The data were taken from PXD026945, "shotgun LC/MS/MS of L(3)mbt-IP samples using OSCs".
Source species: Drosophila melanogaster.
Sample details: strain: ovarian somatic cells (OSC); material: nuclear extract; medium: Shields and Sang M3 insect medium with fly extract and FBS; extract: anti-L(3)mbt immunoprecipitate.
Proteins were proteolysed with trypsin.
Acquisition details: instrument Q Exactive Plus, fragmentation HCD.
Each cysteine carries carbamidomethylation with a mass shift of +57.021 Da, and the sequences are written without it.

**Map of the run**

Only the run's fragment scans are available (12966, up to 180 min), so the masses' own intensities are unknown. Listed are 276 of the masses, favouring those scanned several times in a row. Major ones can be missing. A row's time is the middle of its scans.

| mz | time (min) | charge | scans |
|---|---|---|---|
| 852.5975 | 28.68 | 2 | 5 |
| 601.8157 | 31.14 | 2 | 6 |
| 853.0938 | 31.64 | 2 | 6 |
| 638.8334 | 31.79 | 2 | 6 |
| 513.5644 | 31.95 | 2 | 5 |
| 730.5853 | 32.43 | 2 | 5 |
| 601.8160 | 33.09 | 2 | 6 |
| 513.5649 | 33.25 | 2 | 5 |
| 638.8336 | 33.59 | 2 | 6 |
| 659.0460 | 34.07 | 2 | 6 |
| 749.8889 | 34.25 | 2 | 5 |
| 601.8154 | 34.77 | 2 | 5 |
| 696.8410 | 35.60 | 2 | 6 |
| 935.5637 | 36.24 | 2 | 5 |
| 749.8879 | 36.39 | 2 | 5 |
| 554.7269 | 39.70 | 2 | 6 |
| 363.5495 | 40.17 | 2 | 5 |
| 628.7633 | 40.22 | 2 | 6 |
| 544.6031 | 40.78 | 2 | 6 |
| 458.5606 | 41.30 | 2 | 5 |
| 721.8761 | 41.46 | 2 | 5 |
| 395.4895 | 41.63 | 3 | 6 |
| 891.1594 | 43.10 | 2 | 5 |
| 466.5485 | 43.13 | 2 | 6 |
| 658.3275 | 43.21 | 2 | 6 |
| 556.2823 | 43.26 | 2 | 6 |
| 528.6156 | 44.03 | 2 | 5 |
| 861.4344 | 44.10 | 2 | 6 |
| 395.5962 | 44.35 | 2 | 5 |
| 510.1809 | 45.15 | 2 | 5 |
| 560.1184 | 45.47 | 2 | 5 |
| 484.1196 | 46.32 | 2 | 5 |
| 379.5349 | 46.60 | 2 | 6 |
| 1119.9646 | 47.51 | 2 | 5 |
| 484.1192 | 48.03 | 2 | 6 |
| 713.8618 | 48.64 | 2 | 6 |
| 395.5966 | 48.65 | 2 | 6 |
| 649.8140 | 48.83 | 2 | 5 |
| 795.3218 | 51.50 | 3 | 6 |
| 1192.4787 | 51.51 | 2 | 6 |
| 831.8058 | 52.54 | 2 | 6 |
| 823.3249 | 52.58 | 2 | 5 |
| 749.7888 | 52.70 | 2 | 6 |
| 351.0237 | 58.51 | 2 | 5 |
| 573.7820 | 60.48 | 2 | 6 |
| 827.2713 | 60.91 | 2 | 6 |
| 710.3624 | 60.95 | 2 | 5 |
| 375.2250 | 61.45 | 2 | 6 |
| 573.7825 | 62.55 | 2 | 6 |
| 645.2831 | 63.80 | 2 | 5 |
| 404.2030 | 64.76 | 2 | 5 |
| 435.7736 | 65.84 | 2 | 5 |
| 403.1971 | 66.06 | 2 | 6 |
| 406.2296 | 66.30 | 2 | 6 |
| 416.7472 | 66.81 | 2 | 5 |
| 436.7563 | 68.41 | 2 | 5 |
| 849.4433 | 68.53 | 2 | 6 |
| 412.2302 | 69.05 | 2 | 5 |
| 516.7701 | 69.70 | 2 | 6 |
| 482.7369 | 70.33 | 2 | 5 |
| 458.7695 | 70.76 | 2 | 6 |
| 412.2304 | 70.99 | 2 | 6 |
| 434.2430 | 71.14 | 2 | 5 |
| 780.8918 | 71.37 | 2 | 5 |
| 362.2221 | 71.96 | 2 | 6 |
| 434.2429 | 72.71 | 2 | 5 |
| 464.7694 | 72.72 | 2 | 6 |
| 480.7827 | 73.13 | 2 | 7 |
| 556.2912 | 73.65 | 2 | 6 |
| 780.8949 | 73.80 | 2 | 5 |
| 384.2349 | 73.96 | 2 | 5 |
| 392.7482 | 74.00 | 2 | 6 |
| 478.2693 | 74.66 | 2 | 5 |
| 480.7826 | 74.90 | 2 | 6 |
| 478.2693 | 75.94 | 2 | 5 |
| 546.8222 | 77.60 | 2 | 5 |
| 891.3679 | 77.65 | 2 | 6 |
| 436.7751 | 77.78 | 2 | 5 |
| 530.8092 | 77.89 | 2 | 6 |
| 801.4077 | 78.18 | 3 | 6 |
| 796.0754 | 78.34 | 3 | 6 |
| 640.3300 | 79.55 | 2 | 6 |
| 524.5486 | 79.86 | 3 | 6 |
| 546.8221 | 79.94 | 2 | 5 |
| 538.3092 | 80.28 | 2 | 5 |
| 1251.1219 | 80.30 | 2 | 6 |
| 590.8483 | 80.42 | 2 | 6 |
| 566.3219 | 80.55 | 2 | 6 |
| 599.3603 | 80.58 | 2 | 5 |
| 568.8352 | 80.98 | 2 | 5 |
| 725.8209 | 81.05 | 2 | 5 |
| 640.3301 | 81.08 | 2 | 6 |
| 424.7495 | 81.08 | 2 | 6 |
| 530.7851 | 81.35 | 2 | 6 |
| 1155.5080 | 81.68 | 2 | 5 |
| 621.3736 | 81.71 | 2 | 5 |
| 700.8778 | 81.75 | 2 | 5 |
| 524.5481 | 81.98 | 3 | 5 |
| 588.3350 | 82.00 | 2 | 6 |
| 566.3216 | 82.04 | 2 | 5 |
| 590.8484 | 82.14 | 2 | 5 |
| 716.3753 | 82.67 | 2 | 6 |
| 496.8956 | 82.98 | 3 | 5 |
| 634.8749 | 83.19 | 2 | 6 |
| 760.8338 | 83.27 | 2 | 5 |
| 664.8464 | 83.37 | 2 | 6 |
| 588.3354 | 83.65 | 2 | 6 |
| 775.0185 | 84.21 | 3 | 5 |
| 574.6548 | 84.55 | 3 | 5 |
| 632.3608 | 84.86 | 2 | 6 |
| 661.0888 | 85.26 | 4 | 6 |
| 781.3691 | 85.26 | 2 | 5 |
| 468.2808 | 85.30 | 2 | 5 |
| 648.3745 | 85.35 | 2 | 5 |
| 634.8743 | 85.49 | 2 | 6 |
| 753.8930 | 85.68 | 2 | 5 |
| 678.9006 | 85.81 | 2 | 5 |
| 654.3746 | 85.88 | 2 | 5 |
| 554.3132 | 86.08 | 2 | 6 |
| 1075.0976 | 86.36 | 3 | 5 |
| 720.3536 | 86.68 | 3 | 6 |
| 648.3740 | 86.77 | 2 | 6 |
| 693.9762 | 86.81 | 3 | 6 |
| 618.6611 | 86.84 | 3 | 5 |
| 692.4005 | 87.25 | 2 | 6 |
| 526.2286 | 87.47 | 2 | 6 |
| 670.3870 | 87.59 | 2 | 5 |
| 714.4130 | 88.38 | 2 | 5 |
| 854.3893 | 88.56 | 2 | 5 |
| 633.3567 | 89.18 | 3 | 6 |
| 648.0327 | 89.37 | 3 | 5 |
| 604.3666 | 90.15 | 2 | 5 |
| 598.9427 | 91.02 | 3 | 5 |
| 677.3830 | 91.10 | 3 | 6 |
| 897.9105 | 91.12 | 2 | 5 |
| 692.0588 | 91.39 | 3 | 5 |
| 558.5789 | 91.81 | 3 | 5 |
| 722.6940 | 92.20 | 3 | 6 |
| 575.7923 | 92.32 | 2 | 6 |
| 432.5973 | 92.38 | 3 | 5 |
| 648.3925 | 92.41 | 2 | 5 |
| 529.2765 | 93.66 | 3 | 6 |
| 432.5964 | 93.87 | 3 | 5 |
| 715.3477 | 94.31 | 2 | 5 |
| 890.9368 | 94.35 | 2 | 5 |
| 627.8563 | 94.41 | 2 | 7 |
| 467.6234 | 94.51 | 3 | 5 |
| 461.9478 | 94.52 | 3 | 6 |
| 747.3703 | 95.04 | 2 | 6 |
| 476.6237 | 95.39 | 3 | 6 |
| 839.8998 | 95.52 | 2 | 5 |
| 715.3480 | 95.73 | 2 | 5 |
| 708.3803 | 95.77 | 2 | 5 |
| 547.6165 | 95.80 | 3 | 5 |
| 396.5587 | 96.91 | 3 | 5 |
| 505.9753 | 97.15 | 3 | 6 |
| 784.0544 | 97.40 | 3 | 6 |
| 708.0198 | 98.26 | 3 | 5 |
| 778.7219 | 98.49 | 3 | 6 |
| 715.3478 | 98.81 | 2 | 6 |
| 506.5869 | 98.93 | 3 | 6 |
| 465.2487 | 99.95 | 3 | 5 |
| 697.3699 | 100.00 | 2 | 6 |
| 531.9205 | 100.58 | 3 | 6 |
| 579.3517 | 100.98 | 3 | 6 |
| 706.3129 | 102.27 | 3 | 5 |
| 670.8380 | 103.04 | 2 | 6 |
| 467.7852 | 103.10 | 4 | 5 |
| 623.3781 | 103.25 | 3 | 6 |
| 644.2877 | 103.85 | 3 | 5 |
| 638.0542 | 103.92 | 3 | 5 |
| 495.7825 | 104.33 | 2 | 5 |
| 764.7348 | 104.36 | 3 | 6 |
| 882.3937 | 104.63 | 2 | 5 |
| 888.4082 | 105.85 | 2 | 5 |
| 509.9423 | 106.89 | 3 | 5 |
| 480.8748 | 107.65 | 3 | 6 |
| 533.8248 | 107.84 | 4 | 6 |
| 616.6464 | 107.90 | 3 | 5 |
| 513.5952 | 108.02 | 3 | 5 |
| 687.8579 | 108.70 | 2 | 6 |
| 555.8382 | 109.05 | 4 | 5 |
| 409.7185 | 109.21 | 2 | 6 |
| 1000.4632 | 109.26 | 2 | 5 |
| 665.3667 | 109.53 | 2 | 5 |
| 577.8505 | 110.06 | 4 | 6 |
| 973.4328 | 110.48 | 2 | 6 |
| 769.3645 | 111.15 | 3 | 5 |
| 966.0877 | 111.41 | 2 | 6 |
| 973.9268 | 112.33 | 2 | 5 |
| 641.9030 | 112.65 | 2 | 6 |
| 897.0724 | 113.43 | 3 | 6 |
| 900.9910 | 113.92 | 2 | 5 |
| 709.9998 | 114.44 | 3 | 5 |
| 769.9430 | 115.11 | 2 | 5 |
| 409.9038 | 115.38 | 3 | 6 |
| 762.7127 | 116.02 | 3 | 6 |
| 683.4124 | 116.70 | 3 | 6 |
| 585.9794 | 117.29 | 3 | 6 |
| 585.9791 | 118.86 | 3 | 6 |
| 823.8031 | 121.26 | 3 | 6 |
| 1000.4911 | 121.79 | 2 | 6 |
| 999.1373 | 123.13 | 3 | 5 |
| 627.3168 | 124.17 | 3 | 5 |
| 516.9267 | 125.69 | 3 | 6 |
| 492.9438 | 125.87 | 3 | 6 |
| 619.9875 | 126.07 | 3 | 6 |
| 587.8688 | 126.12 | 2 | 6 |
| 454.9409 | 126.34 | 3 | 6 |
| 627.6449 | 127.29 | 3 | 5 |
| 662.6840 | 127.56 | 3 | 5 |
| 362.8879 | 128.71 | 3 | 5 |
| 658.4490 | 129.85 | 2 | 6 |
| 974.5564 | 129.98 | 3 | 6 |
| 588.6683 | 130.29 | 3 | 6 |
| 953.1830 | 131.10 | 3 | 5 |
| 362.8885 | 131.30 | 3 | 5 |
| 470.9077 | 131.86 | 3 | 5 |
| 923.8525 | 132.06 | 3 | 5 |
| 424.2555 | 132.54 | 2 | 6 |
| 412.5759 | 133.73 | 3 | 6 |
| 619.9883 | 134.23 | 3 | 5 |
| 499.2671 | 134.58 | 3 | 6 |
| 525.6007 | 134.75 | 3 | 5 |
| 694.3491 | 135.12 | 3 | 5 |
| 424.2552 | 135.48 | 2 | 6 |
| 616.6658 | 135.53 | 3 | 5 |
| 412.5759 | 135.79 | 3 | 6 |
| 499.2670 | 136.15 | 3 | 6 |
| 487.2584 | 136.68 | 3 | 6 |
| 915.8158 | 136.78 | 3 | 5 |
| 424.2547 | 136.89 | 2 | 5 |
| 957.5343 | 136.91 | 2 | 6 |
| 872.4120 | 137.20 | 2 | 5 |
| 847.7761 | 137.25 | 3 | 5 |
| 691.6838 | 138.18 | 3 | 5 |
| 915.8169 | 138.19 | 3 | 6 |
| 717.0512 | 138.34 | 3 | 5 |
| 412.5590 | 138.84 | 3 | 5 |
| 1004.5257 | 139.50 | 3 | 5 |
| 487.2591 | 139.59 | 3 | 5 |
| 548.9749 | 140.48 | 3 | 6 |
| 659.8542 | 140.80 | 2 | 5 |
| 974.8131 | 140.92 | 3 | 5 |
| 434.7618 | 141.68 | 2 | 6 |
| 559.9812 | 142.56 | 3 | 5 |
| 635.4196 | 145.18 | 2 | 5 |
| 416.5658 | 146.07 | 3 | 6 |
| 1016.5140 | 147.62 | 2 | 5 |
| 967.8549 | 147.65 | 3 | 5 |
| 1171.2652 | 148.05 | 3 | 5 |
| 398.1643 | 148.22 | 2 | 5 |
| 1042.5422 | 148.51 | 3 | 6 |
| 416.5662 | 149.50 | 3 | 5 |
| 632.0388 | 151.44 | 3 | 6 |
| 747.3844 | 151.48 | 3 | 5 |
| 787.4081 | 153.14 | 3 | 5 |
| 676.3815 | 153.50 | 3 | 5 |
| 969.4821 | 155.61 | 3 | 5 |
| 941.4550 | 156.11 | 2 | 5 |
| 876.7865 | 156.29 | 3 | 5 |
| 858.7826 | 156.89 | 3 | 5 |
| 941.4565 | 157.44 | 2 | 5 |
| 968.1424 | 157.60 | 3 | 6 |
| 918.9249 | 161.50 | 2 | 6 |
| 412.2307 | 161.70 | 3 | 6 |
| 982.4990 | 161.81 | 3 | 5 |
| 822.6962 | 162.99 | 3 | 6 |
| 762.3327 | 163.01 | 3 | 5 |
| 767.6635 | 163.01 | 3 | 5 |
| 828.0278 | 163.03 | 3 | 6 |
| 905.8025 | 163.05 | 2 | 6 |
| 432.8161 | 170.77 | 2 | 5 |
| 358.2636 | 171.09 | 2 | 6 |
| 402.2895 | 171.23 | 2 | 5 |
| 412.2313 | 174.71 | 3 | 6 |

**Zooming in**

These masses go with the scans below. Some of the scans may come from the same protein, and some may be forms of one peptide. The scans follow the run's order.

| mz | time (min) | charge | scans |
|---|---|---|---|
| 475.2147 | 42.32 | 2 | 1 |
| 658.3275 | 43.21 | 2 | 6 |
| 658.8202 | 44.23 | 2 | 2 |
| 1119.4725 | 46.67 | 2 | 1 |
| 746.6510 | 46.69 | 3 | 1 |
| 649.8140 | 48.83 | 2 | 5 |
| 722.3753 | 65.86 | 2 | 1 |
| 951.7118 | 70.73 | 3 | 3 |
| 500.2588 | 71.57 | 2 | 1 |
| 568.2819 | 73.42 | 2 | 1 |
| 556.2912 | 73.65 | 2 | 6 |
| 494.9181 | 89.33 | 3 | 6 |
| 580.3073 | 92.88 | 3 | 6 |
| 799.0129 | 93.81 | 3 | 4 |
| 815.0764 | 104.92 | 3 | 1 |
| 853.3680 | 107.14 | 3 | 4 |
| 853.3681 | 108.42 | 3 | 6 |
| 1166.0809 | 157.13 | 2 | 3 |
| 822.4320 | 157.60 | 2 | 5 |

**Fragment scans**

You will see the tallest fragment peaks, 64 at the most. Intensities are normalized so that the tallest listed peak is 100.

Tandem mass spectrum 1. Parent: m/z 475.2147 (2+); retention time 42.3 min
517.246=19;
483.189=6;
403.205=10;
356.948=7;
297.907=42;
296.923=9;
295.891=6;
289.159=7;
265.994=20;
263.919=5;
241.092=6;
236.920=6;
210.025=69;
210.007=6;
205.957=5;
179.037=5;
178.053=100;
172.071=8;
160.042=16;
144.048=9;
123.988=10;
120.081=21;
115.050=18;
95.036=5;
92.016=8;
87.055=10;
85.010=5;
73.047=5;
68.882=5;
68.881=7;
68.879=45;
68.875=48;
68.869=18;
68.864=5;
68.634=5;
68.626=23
Ion assignments: y2 +NR (289.16), y3 +N (403.21), y4 +N (517.25), b2 +GG (115.05), b3 +G (172.07), a2 (87.06), imm. F (120.08)
Plausible peptides:
  GGGNFNNNR, probability 99%
Protein: Heterogeneous nuclear ribonucleoprotein A1 (Hrb98DE, P07909)

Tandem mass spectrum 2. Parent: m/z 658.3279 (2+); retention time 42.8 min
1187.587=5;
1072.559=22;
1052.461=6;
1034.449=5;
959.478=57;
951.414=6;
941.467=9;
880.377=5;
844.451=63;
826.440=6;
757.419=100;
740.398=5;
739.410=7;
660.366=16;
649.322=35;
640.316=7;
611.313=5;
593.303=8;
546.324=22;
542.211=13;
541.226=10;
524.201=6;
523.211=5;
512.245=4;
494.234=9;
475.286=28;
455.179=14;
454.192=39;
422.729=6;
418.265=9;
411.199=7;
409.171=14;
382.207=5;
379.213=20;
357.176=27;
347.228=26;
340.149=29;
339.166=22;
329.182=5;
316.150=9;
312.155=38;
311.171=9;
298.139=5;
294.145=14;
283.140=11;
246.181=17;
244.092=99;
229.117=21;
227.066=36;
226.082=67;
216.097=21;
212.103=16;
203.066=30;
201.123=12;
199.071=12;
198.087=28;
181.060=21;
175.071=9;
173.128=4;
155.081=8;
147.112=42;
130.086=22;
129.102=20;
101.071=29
Ion assignments: y1 +K (147.11), y2 +V (246.18), y3 +T (347.23), y4 +A (418.27), y5 +G (475.29), y6 +A (546.32), y7 +N (660.37), y8 +P (757.42), y8++ (379.21), y9 +S (844.45), y9++ (422.73), y10 +D (959.48), y11 +I (1072.56), y12 +D (1187.59), b2 +QD (244.09), b3 +I (357.18), y1-H2O (129.10), y1-NH3 (130.09), y8-H2O (739.41), y8-NH3 (740.40), y9-H2O (826.44), y10-H2O (941.47), b2-H2O (226.08), b2-NH3 (227.07), b3-H2O (339.17), b3-NH3 (340.15), b4-H2O (454.19), b4-NH3 (455.18), b5-H2O (541.23), b5-NH3 (542.21), b9-H2O (880.38), b10-H2O (951.41), b11-H2O (1052.46), a1 (101.07), a2 (216.10), a3 (329.18), precursor-H2O++ (649.32), int TV-CO (173.13), int DS-CO (175.07), int TV (201.12), int DS (203.07), int PN (212.10), int DI (229.12), int PNA (283.14), int IDS-H2O (298.14), int IDS (316.15), int PNAGA (411.20), int PNAGAT (512.25)
Plausible peptides:
  QDIDSPNAGATVK, probability 99%
Protein: Heterogeneous nuclear ribonucleoprotein A1 (Hrb98DE, P07909)

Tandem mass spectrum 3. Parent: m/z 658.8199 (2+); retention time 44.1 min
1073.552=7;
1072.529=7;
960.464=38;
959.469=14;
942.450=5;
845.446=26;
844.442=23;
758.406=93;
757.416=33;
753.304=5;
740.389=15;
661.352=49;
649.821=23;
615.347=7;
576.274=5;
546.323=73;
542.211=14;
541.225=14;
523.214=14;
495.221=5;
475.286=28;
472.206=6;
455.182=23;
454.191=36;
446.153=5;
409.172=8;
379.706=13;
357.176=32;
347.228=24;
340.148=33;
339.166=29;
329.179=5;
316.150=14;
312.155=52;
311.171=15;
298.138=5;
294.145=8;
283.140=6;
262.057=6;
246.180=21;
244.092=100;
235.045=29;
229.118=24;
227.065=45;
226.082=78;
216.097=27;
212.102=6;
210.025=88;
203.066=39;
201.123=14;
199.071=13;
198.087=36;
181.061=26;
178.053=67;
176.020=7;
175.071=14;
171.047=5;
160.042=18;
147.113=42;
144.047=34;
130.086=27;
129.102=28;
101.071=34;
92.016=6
Compared with scan 2, the neutral mass is about 0.98 Da heavier. The peaks in common include that scan's b2, b3, y1, y2, y3, y5 and y6. Shifted by that mass, divided by the ion's charge: that scan's y7 to 661.35, y8 to 758.41, y8++ to 379.71, y9 to 845.45, y10 to 960.46.
Ion assignments: y1 +K (147.11), y2 +V (246.18), y3 +T (347.23), y5 +GA (475.29), y6 +A (546.32), y7 +N(+0.98) (661.35), y8 +P (758.41), y8++ (379.71), y9 +S (845.45), y10 +D (960.46), y11 +I (1073.55), b2 +QD (244.09), b3 +I (357.18), b4 +D (472.21), y1-H2O (129.10), y1-NH3 (130.09), y8-H2O (740.39), y10-H2O (942.45), b2-H2O (226.08), b2-NH3 (227.07), b3-H2O (339.17), b3-NH3 (340.15), b4-H2O (454.19), b4-NH3 (455.18), b5-H2O (541.23), b5-NH3 (542.21), b7-H2O (753.30), a1 (101.07), a2 (216.10), a3 (329.18), precursor-H2O++ (649.82), int DS-CO (175.07), int TV (201.12), int DS (203.07), int DI (229.12), int IDS-H2O (298.14), int IDS (316.15)
Plausible peptides:
  QDIDSPN(+0.98)AGATVK, probability 99%
Protein: Heterogeneous nuclear ribonucleoprotein A1 (Hrb98DE, P07909)

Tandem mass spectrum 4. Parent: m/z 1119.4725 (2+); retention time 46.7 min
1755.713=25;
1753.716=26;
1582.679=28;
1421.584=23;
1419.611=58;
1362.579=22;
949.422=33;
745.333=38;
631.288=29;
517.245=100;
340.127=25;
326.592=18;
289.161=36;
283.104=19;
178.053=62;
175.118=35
Ion assignments: y1 +R (175.12), y2 +N (289.16), y5 +GGN (517.25), y6 +N (631.29), y7 +N (745.33), y9 +GF (949.42), y13 (1362.58), y14 +G (1419.61), y15 +Y (1582.68), y17 +GN (1753.72), b5-NH3 (340.13)
Plausible peptides:
  AGGGNQGNYGGNNQGFNNGGNNR, probability 90%
Protein: Heterogeneous nuclear ribonucleoprotein A1 (Hrb98DE, P07909)

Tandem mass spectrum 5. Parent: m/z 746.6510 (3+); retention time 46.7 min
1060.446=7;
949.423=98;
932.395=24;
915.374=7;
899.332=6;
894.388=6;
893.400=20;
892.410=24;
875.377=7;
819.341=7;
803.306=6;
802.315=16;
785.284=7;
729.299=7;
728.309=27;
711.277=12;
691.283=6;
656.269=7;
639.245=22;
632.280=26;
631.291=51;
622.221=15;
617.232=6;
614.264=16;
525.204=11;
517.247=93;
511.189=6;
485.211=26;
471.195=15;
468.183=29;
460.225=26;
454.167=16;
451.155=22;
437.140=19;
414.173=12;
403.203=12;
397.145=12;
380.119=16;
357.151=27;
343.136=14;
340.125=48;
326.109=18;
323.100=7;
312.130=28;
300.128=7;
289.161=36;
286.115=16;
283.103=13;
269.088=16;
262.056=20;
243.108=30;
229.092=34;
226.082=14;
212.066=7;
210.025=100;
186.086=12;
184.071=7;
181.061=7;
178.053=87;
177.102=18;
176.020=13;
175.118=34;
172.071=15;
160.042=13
The same neutral mass as scan 4, at another charge and at about the same time. Recurring here: scan 4's y1, y2, y5, y6 and y9.
Ion assignments: y1 +R (175.12), y2 +N (289.16), y3 +N (403.20), y4 +G (460.23), y5 +G (517.25), y6 +N (631.29), y8 +FN (892.41), y9 +G (949.42), b3 +AGG (186.09), b4 +G (243.11), b5 +N (357.15), b6 +Q (485.21), b8 +GN (656.27), b9 +Y (819.34), y6-NH3 (614.26), y7-NH3 (728.31), y8-NH3 (875.38), y9-NH3 (932.40), y10-NH3 (1060.45), b5-NH3 (340.13), b6-NH3 (468.18), b7-NH3 (525.20), b8-NH3 (639.25), b9-NH3 (802.32), b11-H2O (915.37), int GN (172.07), int NN (229.09), int GNN (286.12), int GNQ (300.13), int GGNN (343.14), int NQGN (414.17)
Plausible peptides:
  AGGGNQGNYGGNNQGFNNGGNNR, probability 99%
Protein: Heterogeneous nuclear ribonucleoprotein A1 (Hrb98DE, P07909)

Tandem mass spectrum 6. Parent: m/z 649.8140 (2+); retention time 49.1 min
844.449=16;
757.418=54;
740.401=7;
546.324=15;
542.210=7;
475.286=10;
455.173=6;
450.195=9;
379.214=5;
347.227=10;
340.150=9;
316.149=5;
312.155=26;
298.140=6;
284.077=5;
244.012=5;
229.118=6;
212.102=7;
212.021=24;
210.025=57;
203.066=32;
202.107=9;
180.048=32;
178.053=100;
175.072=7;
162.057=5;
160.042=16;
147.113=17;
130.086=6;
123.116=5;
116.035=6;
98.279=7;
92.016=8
Against scan 2, the neutral mass is about 17.03 Da lighter. The peaks in common include that scan's y1, y3, y5, y6, y8, y8++ and y9. Moved by the same mass: scan 2's b3 to 340.15.
Ion assignments: y1 +K (147.11), y3 +TV (347.23), y5 +GA (475.29), y6 +A (546.32), y8 +PN (757.42), y8++ (379.21), y9 +S (844.45), b3 +(-17.03)-QDI (340.15), b4 +D (455.17), b5 +S (542.21), y1-NH3 (130.09), a3 (312.16), int IDS-H2O (298.14), int IDS (316.15)
Plausible peptides:
  (-17.03)-QDIDSPNAGATVK, probability 99%
Protein: Heterogeneous nuclear ribonucleoprotein A1 (Hrb98DE, P07909)

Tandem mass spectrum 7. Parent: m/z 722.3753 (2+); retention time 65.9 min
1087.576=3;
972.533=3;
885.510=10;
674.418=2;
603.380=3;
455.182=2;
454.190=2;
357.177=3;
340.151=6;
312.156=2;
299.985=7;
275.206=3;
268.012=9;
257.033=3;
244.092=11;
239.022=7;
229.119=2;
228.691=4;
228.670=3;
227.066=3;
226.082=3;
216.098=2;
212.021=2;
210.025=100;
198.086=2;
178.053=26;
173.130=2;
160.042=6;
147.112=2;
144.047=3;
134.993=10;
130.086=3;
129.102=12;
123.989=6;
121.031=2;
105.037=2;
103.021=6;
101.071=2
Compared with scan 2, the neutral mass is about 128.09 Da heavier. Recurring here: scan 2's b2, b3 and y1. Shifted by that mass: that scan's y5 to 603.38 (y6 here), y6 to 674.42 (y7 here), y8 to 885.51 (y9 here), y9 to 972.53 (y10 here), y10 to 1087.58 (y11 here).
Ion assignments: y1 +K (147.11), y2 +K (275.21), y6 (603.38), y7 +A (674.42), y9 +PN (885.51), y10 +S (972.53), y11 +D (1087.58), b2 +QD (244.09), b3 +I (357.18), y1-H2O (129.10), y1-NH3 (130.09), b2-H2O (226.08), b2-NH3 (227.07), b3-NH3 (340.15), b4-H2O (454.19), a1 (101.07), a2 (216.10)
Plausible peptides:
  QDIDSPNAGATVKK, probability 99%
Protein: Heterogeneous nuclear ribonucleoprotein A1 (Hrb98DE, P07909)

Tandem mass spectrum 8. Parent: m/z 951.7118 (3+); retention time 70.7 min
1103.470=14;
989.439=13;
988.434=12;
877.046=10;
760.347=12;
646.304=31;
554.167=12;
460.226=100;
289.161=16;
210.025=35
Ion assignments: y2 +NR (289.16), y4 +GN (460.23), y5 +W (646.30), y6 +N (760.35), y9 +GGN (988.43), y10 +N(+0.98) (1103.47), y9 isotope (989.44)
Plausible peptides:
  GNMGGGNYGNQNGGGNWNN(+0.98)GGNNWGNNR picked at isotope +1, probability 45%
  GNMGGGNYGNQN(+0.98)GGGNWNNGGNNWGNNR picked at isotope +1, probability 5%
  anything else, probability 50%
Protein: Heterogeneous nuclear ribonucleoprotein A1 (Hrb98DE, P07909), if the peptide is right

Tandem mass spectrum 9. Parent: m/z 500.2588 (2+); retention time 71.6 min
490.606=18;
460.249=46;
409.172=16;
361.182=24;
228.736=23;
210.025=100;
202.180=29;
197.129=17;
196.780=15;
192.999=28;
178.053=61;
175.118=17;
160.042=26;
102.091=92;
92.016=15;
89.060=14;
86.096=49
Ion assignments: y1 +R (175.12), y3 +GE (361.18), y4 +V (460.25), b4-H2O (409.17), a2 (197.13), imm. L/I (86.10)
Plausible peptides:
  (-17.03)-QLDSIVGER, probability 65%
  anything else, probability 35%
Protein: Keratin, type II cytoskeletal 5 (KRT5, P13647, Homo sapiens) (or a close relative), a common contaminant, if the peptide is right

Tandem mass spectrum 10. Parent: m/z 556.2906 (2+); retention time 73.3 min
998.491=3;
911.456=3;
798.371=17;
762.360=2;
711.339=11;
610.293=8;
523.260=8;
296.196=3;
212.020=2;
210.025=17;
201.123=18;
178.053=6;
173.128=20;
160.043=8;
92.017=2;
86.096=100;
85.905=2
Ion assignments: y5 (523.26), y6 +S (610.29), y7 +T (711.34), y8 +S (798.37), y9 +I (911.46), y10 +S (998.49), b2 +IS (201.12), b3-H2O (296.20), a2 (173.13), imm. L/I (86.10)
Plausible peptides:
  ISISTSGGSFR, probability 99%
Protein: Keratin, type II cytoskeletal 5 (KRT5, P13647, Homo sapiens) (or a close relative), a common contaminant

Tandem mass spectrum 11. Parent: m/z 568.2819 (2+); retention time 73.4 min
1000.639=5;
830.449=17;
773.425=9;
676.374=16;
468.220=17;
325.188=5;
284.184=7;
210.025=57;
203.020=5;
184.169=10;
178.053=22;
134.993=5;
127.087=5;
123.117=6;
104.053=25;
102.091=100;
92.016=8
Ion assignments: y5 (676.37), y6 +P (773.43), y7 +G (830.45), imm. M (104.05)
Plausible peptides:
  SSMGPPQRLY, probability 90%
Protein: Large ribosomal subunit protein uL1 (RpL10Ab, Q9VTP4)

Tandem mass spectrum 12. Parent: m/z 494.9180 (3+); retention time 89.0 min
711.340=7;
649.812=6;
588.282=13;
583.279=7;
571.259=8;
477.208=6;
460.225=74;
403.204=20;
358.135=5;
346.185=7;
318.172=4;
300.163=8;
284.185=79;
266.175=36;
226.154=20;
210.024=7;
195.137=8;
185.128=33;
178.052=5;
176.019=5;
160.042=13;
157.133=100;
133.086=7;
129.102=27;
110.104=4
Ion assignments: y4 (346.19), y5 +G (403.20), y6 +G (460.23), y7 +Q (588.28), y13++ (649.81), b2 +AL (185.13), y7-NH3 (571.26), a2 (157.13), int PK (226.15), int QND (358.14), int PKQND (583.28), int PKQNDQ (711.34)
Plausible peptides:
  ALPKQNDQQGGGGGR, probability 90%
Protein: Heterogeneous nuclear ribonucleoprotein A1 (Hrb98DE, P07909)

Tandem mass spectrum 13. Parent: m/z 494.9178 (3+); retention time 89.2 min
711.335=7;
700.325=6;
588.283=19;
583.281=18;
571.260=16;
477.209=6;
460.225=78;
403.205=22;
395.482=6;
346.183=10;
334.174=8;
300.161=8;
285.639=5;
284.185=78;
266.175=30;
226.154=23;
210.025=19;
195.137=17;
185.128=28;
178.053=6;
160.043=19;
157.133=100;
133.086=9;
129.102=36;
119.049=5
The same precursor as scan 12 and at about the same time. Recurring here: scan 12's b2, y4, y5, y6 and y7.
Ion assignments: y4 (346.18), y5 +G (403.21), y6 +G (460.23), y7 +Q (588.28), b2 +AL (185.13), y7-NH3 (571.26), a2 (157.13), int PK (226.15), int PKQND (583.28)
Plausible peptides:
  ALPKQNDQQGGGGGR, probability 90%
Protein: Heterogeneous nuclear ribonucleoprotein A1 (Hrb98DE, P07909)

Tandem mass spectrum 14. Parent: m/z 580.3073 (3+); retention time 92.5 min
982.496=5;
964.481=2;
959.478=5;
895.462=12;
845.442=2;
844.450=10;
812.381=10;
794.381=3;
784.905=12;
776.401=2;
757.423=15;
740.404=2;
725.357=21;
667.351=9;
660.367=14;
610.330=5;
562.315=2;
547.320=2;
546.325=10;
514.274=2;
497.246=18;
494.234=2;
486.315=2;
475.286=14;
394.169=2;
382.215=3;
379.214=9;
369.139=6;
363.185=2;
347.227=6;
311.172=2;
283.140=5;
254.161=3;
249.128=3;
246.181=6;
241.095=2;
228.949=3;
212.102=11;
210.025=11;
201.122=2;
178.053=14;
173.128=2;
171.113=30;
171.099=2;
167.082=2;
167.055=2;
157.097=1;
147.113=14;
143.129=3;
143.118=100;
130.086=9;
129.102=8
Against scan 2, the neutral mass is about 423.26 Da heavier. The peaks in common include scan 2's y3, y5, y6, y7, y8, y8++, y9 and y10. Shifted by that mass: scan 2's b2 to 667.35 (b6 here).
Ion assignments: y1 +K (147.11), y2 +V (246.18), y3 +T (347.23), y5 +GA (475.29), y6 +A (546.33), y7 +N (660.37), y8 +P (757.42), y8++ (379.21), y9 +S (844.45), y10 +D (959.48), y15++ (784.91), b2 +AV (171.11), b6 (667.35), b8 +ID (895.46), b9 +S (982.50), y1-H2O (129.10), y1-NH3 (130.09), y4-NH3++ (201.12), b9-H2O (964.48), a2 (143.12), int PN (212.10), int PR (254.16), int PNA (283.14), int PRQD (497.25), int PRQDI (610.33), int PRQDID (725.36)
Plausible peptides:
  AVPRQDIDSPNAGATVK, probability 99%
Protein: Heterogeneous nuclear ribonucleoprotein A1 (Hrb98DE, P07909)

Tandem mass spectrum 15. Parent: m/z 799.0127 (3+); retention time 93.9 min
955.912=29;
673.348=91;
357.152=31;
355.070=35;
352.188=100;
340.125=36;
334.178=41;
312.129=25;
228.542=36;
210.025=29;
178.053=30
Ion assignments: y6 (673.35), y18++ (955.91), b5 (357.15), b5-NH3 (340.13)
Plausible peptides:
  AGGGNQGNYGGNNQGFNN(+0.98)GGNNRR, probability 40%
  anything else, probability 60%
Protein: Heterogeneous nuclear ribonucleoprotein A1 (Hrb98DE, P07909), if the peptide is right

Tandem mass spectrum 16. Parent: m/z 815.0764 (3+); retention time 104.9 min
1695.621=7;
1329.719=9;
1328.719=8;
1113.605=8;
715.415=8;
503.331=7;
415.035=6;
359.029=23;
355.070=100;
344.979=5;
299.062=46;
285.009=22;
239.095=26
Ion assignments: y4 (503.33), y6 +PD (715.42), y10 (1113.61), y13 +SGA (1328.72), y13 isotope (1329.72)
Plausible peptides:
  SGSGANNSGVNAVSGAGLDLPDKISR, probability 60%
  anything else, probability 40%
Protein: LD21662p (anon-WO0172774.118, Q9VSW7), if the peptide is right

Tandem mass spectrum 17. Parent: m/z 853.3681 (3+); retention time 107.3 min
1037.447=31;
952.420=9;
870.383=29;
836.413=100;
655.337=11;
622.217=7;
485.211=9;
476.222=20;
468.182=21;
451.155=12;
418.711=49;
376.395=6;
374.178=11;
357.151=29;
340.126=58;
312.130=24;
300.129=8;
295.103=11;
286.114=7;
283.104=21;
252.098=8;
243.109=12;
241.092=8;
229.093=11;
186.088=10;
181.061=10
Compared with scan 5, the neutral mass is about 320.15 Da heavier. Recurring here: that scan's b3, b4, b5 and b6.
Ion assignments: y7 (836.41), y7++ (418.71), y8++ +N(+0.98) (476.22), y16++ (870.38), y19++ +GNY (1037.45), b3 +AGG (186.09), b4 +G (243.11), b5 +N (357.15), b6 +Q (485.21), b5-NH3 (340.13), b6-NH3 (468.18), int NN (229.09), int GNN (286.11), int GNQ (300.13)
Plausible peptides:
  AGGGNQGNYGGNNQGFNN(+0.98)GGNNRRY, probability 85%
  anything else, probability 15%
Protein: Heterogeneous nuclear ribonucleoprotein A1 (Hrb98DE, P07909)

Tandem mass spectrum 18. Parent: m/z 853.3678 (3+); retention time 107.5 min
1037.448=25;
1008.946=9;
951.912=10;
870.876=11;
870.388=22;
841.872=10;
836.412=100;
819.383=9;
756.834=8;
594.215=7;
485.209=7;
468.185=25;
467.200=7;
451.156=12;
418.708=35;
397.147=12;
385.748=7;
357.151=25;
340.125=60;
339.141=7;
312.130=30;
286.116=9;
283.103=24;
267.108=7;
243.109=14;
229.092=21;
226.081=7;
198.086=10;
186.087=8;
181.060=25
The same precursor as scan 17 and at about the same time. The peaks in common include scan 17's b3, b4, b5, b6, y7, y7++, y16++ and y19++.
Ion assignments: y7 (836.41), y7++ (418.71), y15++ (841.87), y16++ +G (870.39), y17++ +Y (951.91), y18++ +N (1008.95), y19++ +G (1037.45), b3 +AGG (186.09), b4 +G (243.11), b5 +N (357.15), b6 +Q (485.21), y7-NH3 (819.38), b5-H2O (339.14), b5-NH3 (340.13), b6-H2O (467.20), b6-NH3 (468.19), int NN (229.09), int GNN (286.12)
Plausible peptides:
  AGGGNQGNYGGNNQGFNN(+0.98)GGNNRRY, probability 85%
  anything else, probability 15%
Protein: Heterogeneous nuclear ribonucleoprotein A1 (Hrb98DE, P07909)

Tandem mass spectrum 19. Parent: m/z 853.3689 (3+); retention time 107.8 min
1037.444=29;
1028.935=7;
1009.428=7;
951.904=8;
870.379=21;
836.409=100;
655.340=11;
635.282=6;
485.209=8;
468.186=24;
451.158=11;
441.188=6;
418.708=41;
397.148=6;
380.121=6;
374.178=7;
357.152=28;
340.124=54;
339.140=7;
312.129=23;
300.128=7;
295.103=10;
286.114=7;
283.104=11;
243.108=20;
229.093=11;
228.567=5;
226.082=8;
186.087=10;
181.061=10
The same precursor as scan 17. The peaks in common include that scan's b3, b4, b5, b6, y7, y7++, y16++ and y19++.
Ion assignments: y7 (836.41), y7++ (418.71), y11++ (635.28), y16++ (870.38), y17++ +Y (951.90), y19++ +GN (1037.44), b3 +AGG (186.09), b4 +G (243.11), b5 +N (357.15), b6 +Q (485.21), y19-NH3++ (1028.94), b5-H2O (339.14), b5-NH3 (340.12), b6-NH3 (468.19), int NN (229.09), int GNN (286.11), int GNQ (300.13)
Plausible peptides:
  AGGGNQGNYGGNNQGFNN(+0.98)GGNNRRY, probability 85%
  anything else, probability 15%
Protein: Heterogeneous nuclear ribonucleoprotein A1 (Hrb98DE, P07909)

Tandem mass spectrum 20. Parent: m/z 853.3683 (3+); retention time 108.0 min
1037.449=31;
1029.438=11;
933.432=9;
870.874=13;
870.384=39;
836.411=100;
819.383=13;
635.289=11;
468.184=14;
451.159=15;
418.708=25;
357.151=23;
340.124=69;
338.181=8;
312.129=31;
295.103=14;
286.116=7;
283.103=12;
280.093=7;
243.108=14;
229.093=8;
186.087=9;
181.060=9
The same precursor as scan 17. The peaks in common include scan 17's b3, b4, b5, y7, y7++, y16++ and y19++.
Ion assignments: y2 +RY (338.18), y7 (836.41), y7++ (418.71), y11++ (635.29), y16++ (870.38), y19++ +GNY (1037.45), b3 +AGG (186.09), b4 +G (243.11), b5 +N (357.15), y7-NH3 (819.38), b5-NH3 (340.12), b6-NH3 (468.18), int NN (229.09), int GNN (286.12)
Plausible peptides:
  AGGGNQGNYGGNNQGFNN(+0.98)GGNNRRY, probability 85%
  anything else, probability 15%
Protein: Heterogeneous nuclear ribonucleoprotein A1 (Hrb98DE, P07909)

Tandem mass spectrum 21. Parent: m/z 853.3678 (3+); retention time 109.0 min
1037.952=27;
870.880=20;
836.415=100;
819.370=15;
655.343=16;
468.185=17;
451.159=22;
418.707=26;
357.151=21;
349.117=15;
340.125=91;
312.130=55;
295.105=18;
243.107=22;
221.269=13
Ion assignments: y7 (836.42), y7++ (418.71), b4 (243.11), b5 +N (357.15), y7-NH3 (819.37), b5-NH3 (340.13), b6-NH3 (468.19)
Plausible peptides:
  AGGGNQGNYGGNNQGFNN(+0.98)GGNNRRY, probability 45%
  anything else, probability 55%
Protein: Heterogeneous nuclear ribonucleoprotein A1 (Hrb98DE, P07909), if the peptide is right

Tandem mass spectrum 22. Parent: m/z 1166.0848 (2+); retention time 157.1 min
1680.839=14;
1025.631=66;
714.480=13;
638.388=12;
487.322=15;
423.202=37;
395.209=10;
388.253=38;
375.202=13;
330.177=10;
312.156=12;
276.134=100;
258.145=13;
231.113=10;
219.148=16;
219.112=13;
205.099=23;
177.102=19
Ion assignments: y3 +LQK (388.25), y4 +V (487.32), y6 +KV (714.48), y9 +PVD (1025.63), y14 (1680.84), b2 +GF (205.10), b3 +A (276.13), b4 +F (423.20), y2-NH3 (258.15), a2 (177.10), a4 (395.21), int FA (219.11), int DPV (312.16), int PVDKVV (638.39)
Plausible peptides:
  GFAFVEFDDYDPVDKVVLQK, probability 90%
Protein: Heterogeneous nuclear ribonucleoprotein A1 (Hrb98DE, P07909)

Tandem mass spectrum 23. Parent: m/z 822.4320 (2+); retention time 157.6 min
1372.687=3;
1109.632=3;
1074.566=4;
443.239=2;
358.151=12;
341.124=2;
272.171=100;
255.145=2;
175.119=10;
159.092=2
Ion assignments: y1 +R (175.12), y2 +P (272.17), y9 (1074.57), b3 +WGN (358.15), b12 (1372.69), y2-NH3 (255.15), y10-CH4SO (1109.63), b3-NH3 (341.12), imm. W (159.09)
Plausible peptides:
  WGNIVDVVVM(+15.99)KDPR, probability 90%
Protein: Heterogeneous nuclear ribonucleoprotein A1 (Hrb98DE, P07909)

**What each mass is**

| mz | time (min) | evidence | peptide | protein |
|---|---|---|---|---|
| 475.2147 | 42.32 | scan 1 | GGGNFNNNR | Hrb98DE |
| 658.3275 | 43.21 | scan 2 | QDIDSPNAGATVK | Hrb98DE |
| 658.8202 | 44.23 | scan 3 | QDIDSPN(+0.98)AGATVK | Hrb98DE |
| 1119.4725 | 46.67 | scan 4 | AGGGNQGNYGGNNQGFNNGGNNR | Hrb98DE |
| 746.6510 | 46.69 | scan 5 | AGGGNQGNYGGNNQGFNNGGNNR | Hrb98DE |
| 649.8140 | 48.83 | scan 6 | (-17.03)-QDIDSPNAGATVK | Hrb98DE |
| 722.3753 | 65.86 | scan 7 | QDIDSPNAGATVKK | Hrb98DE |
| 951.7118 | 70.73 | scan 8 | GNMGGGNYGNQNGGGNWNN(+0.98)GGNNWGNNR picked at isotope +1 (only a guess) | Hrb98DE, if the peptide is right |
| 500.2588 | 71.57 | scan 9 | (-17.03)-QLDSIVGER (uncertain) | KRT5 of Homo sapiens (or a close relative), a contaminant, if the peptide is right |
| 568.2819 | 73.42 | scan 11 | SSMGPPQRLY | RpL10Ab |
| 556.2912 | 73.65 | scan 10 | ISISTSGGSFR | KRT5 of Homo sapiens (or a close relative), a contaminant |
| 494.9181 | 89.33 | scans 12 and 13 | ALPKQNDQQGGGGGR | Hrb98DE |
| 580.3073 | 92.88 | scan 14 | AVPRQDIDSPNAGATVK | Hrb98DE |
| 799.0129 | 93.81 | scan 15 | AGGGNQGNYGGNNQGFNN(+0.98)GGNNRR (only a guess) | Hrb98DE, if the peptide is right |
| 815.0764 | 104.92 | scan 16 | SGSGANNSGVNAVSGAGLDLPDKISR (uncertain) | LD21662p (Q9VSW7), if the peptide is right |
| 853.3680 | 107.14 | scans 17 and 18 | AGGGNQGNYGGNNQGFNN(+0.98)GGNNRRY | Hrb98DE |
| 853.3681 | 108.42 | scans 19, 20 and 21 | AGGGNQGNYGGNNQGFNN(+0.98)GGNNRRY | Hrb98DE |
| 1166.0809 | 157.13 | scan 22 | GFAFVEFDDYDPVDKVVLQK | Hrb98DE |
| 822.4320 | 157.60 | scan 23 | WGNIVDVVVM(+15.99)KDPR | Hrb98DE |

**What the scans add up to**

- Scans 1, 2, 3, 4, 5, 6, 7, 12, 13, 14, 17, 18, 19, 20, 22 and 23: 9 peptides of Heterogeneous nuclear ribonucleoprotein A1 (Hrb98DE, P07909). These scans cover residues 54-67, 106-123, 164-183, 197-211, 321-329 and 341-365 of its 365 residues. Scans 8, 15 and 21 may belong here too.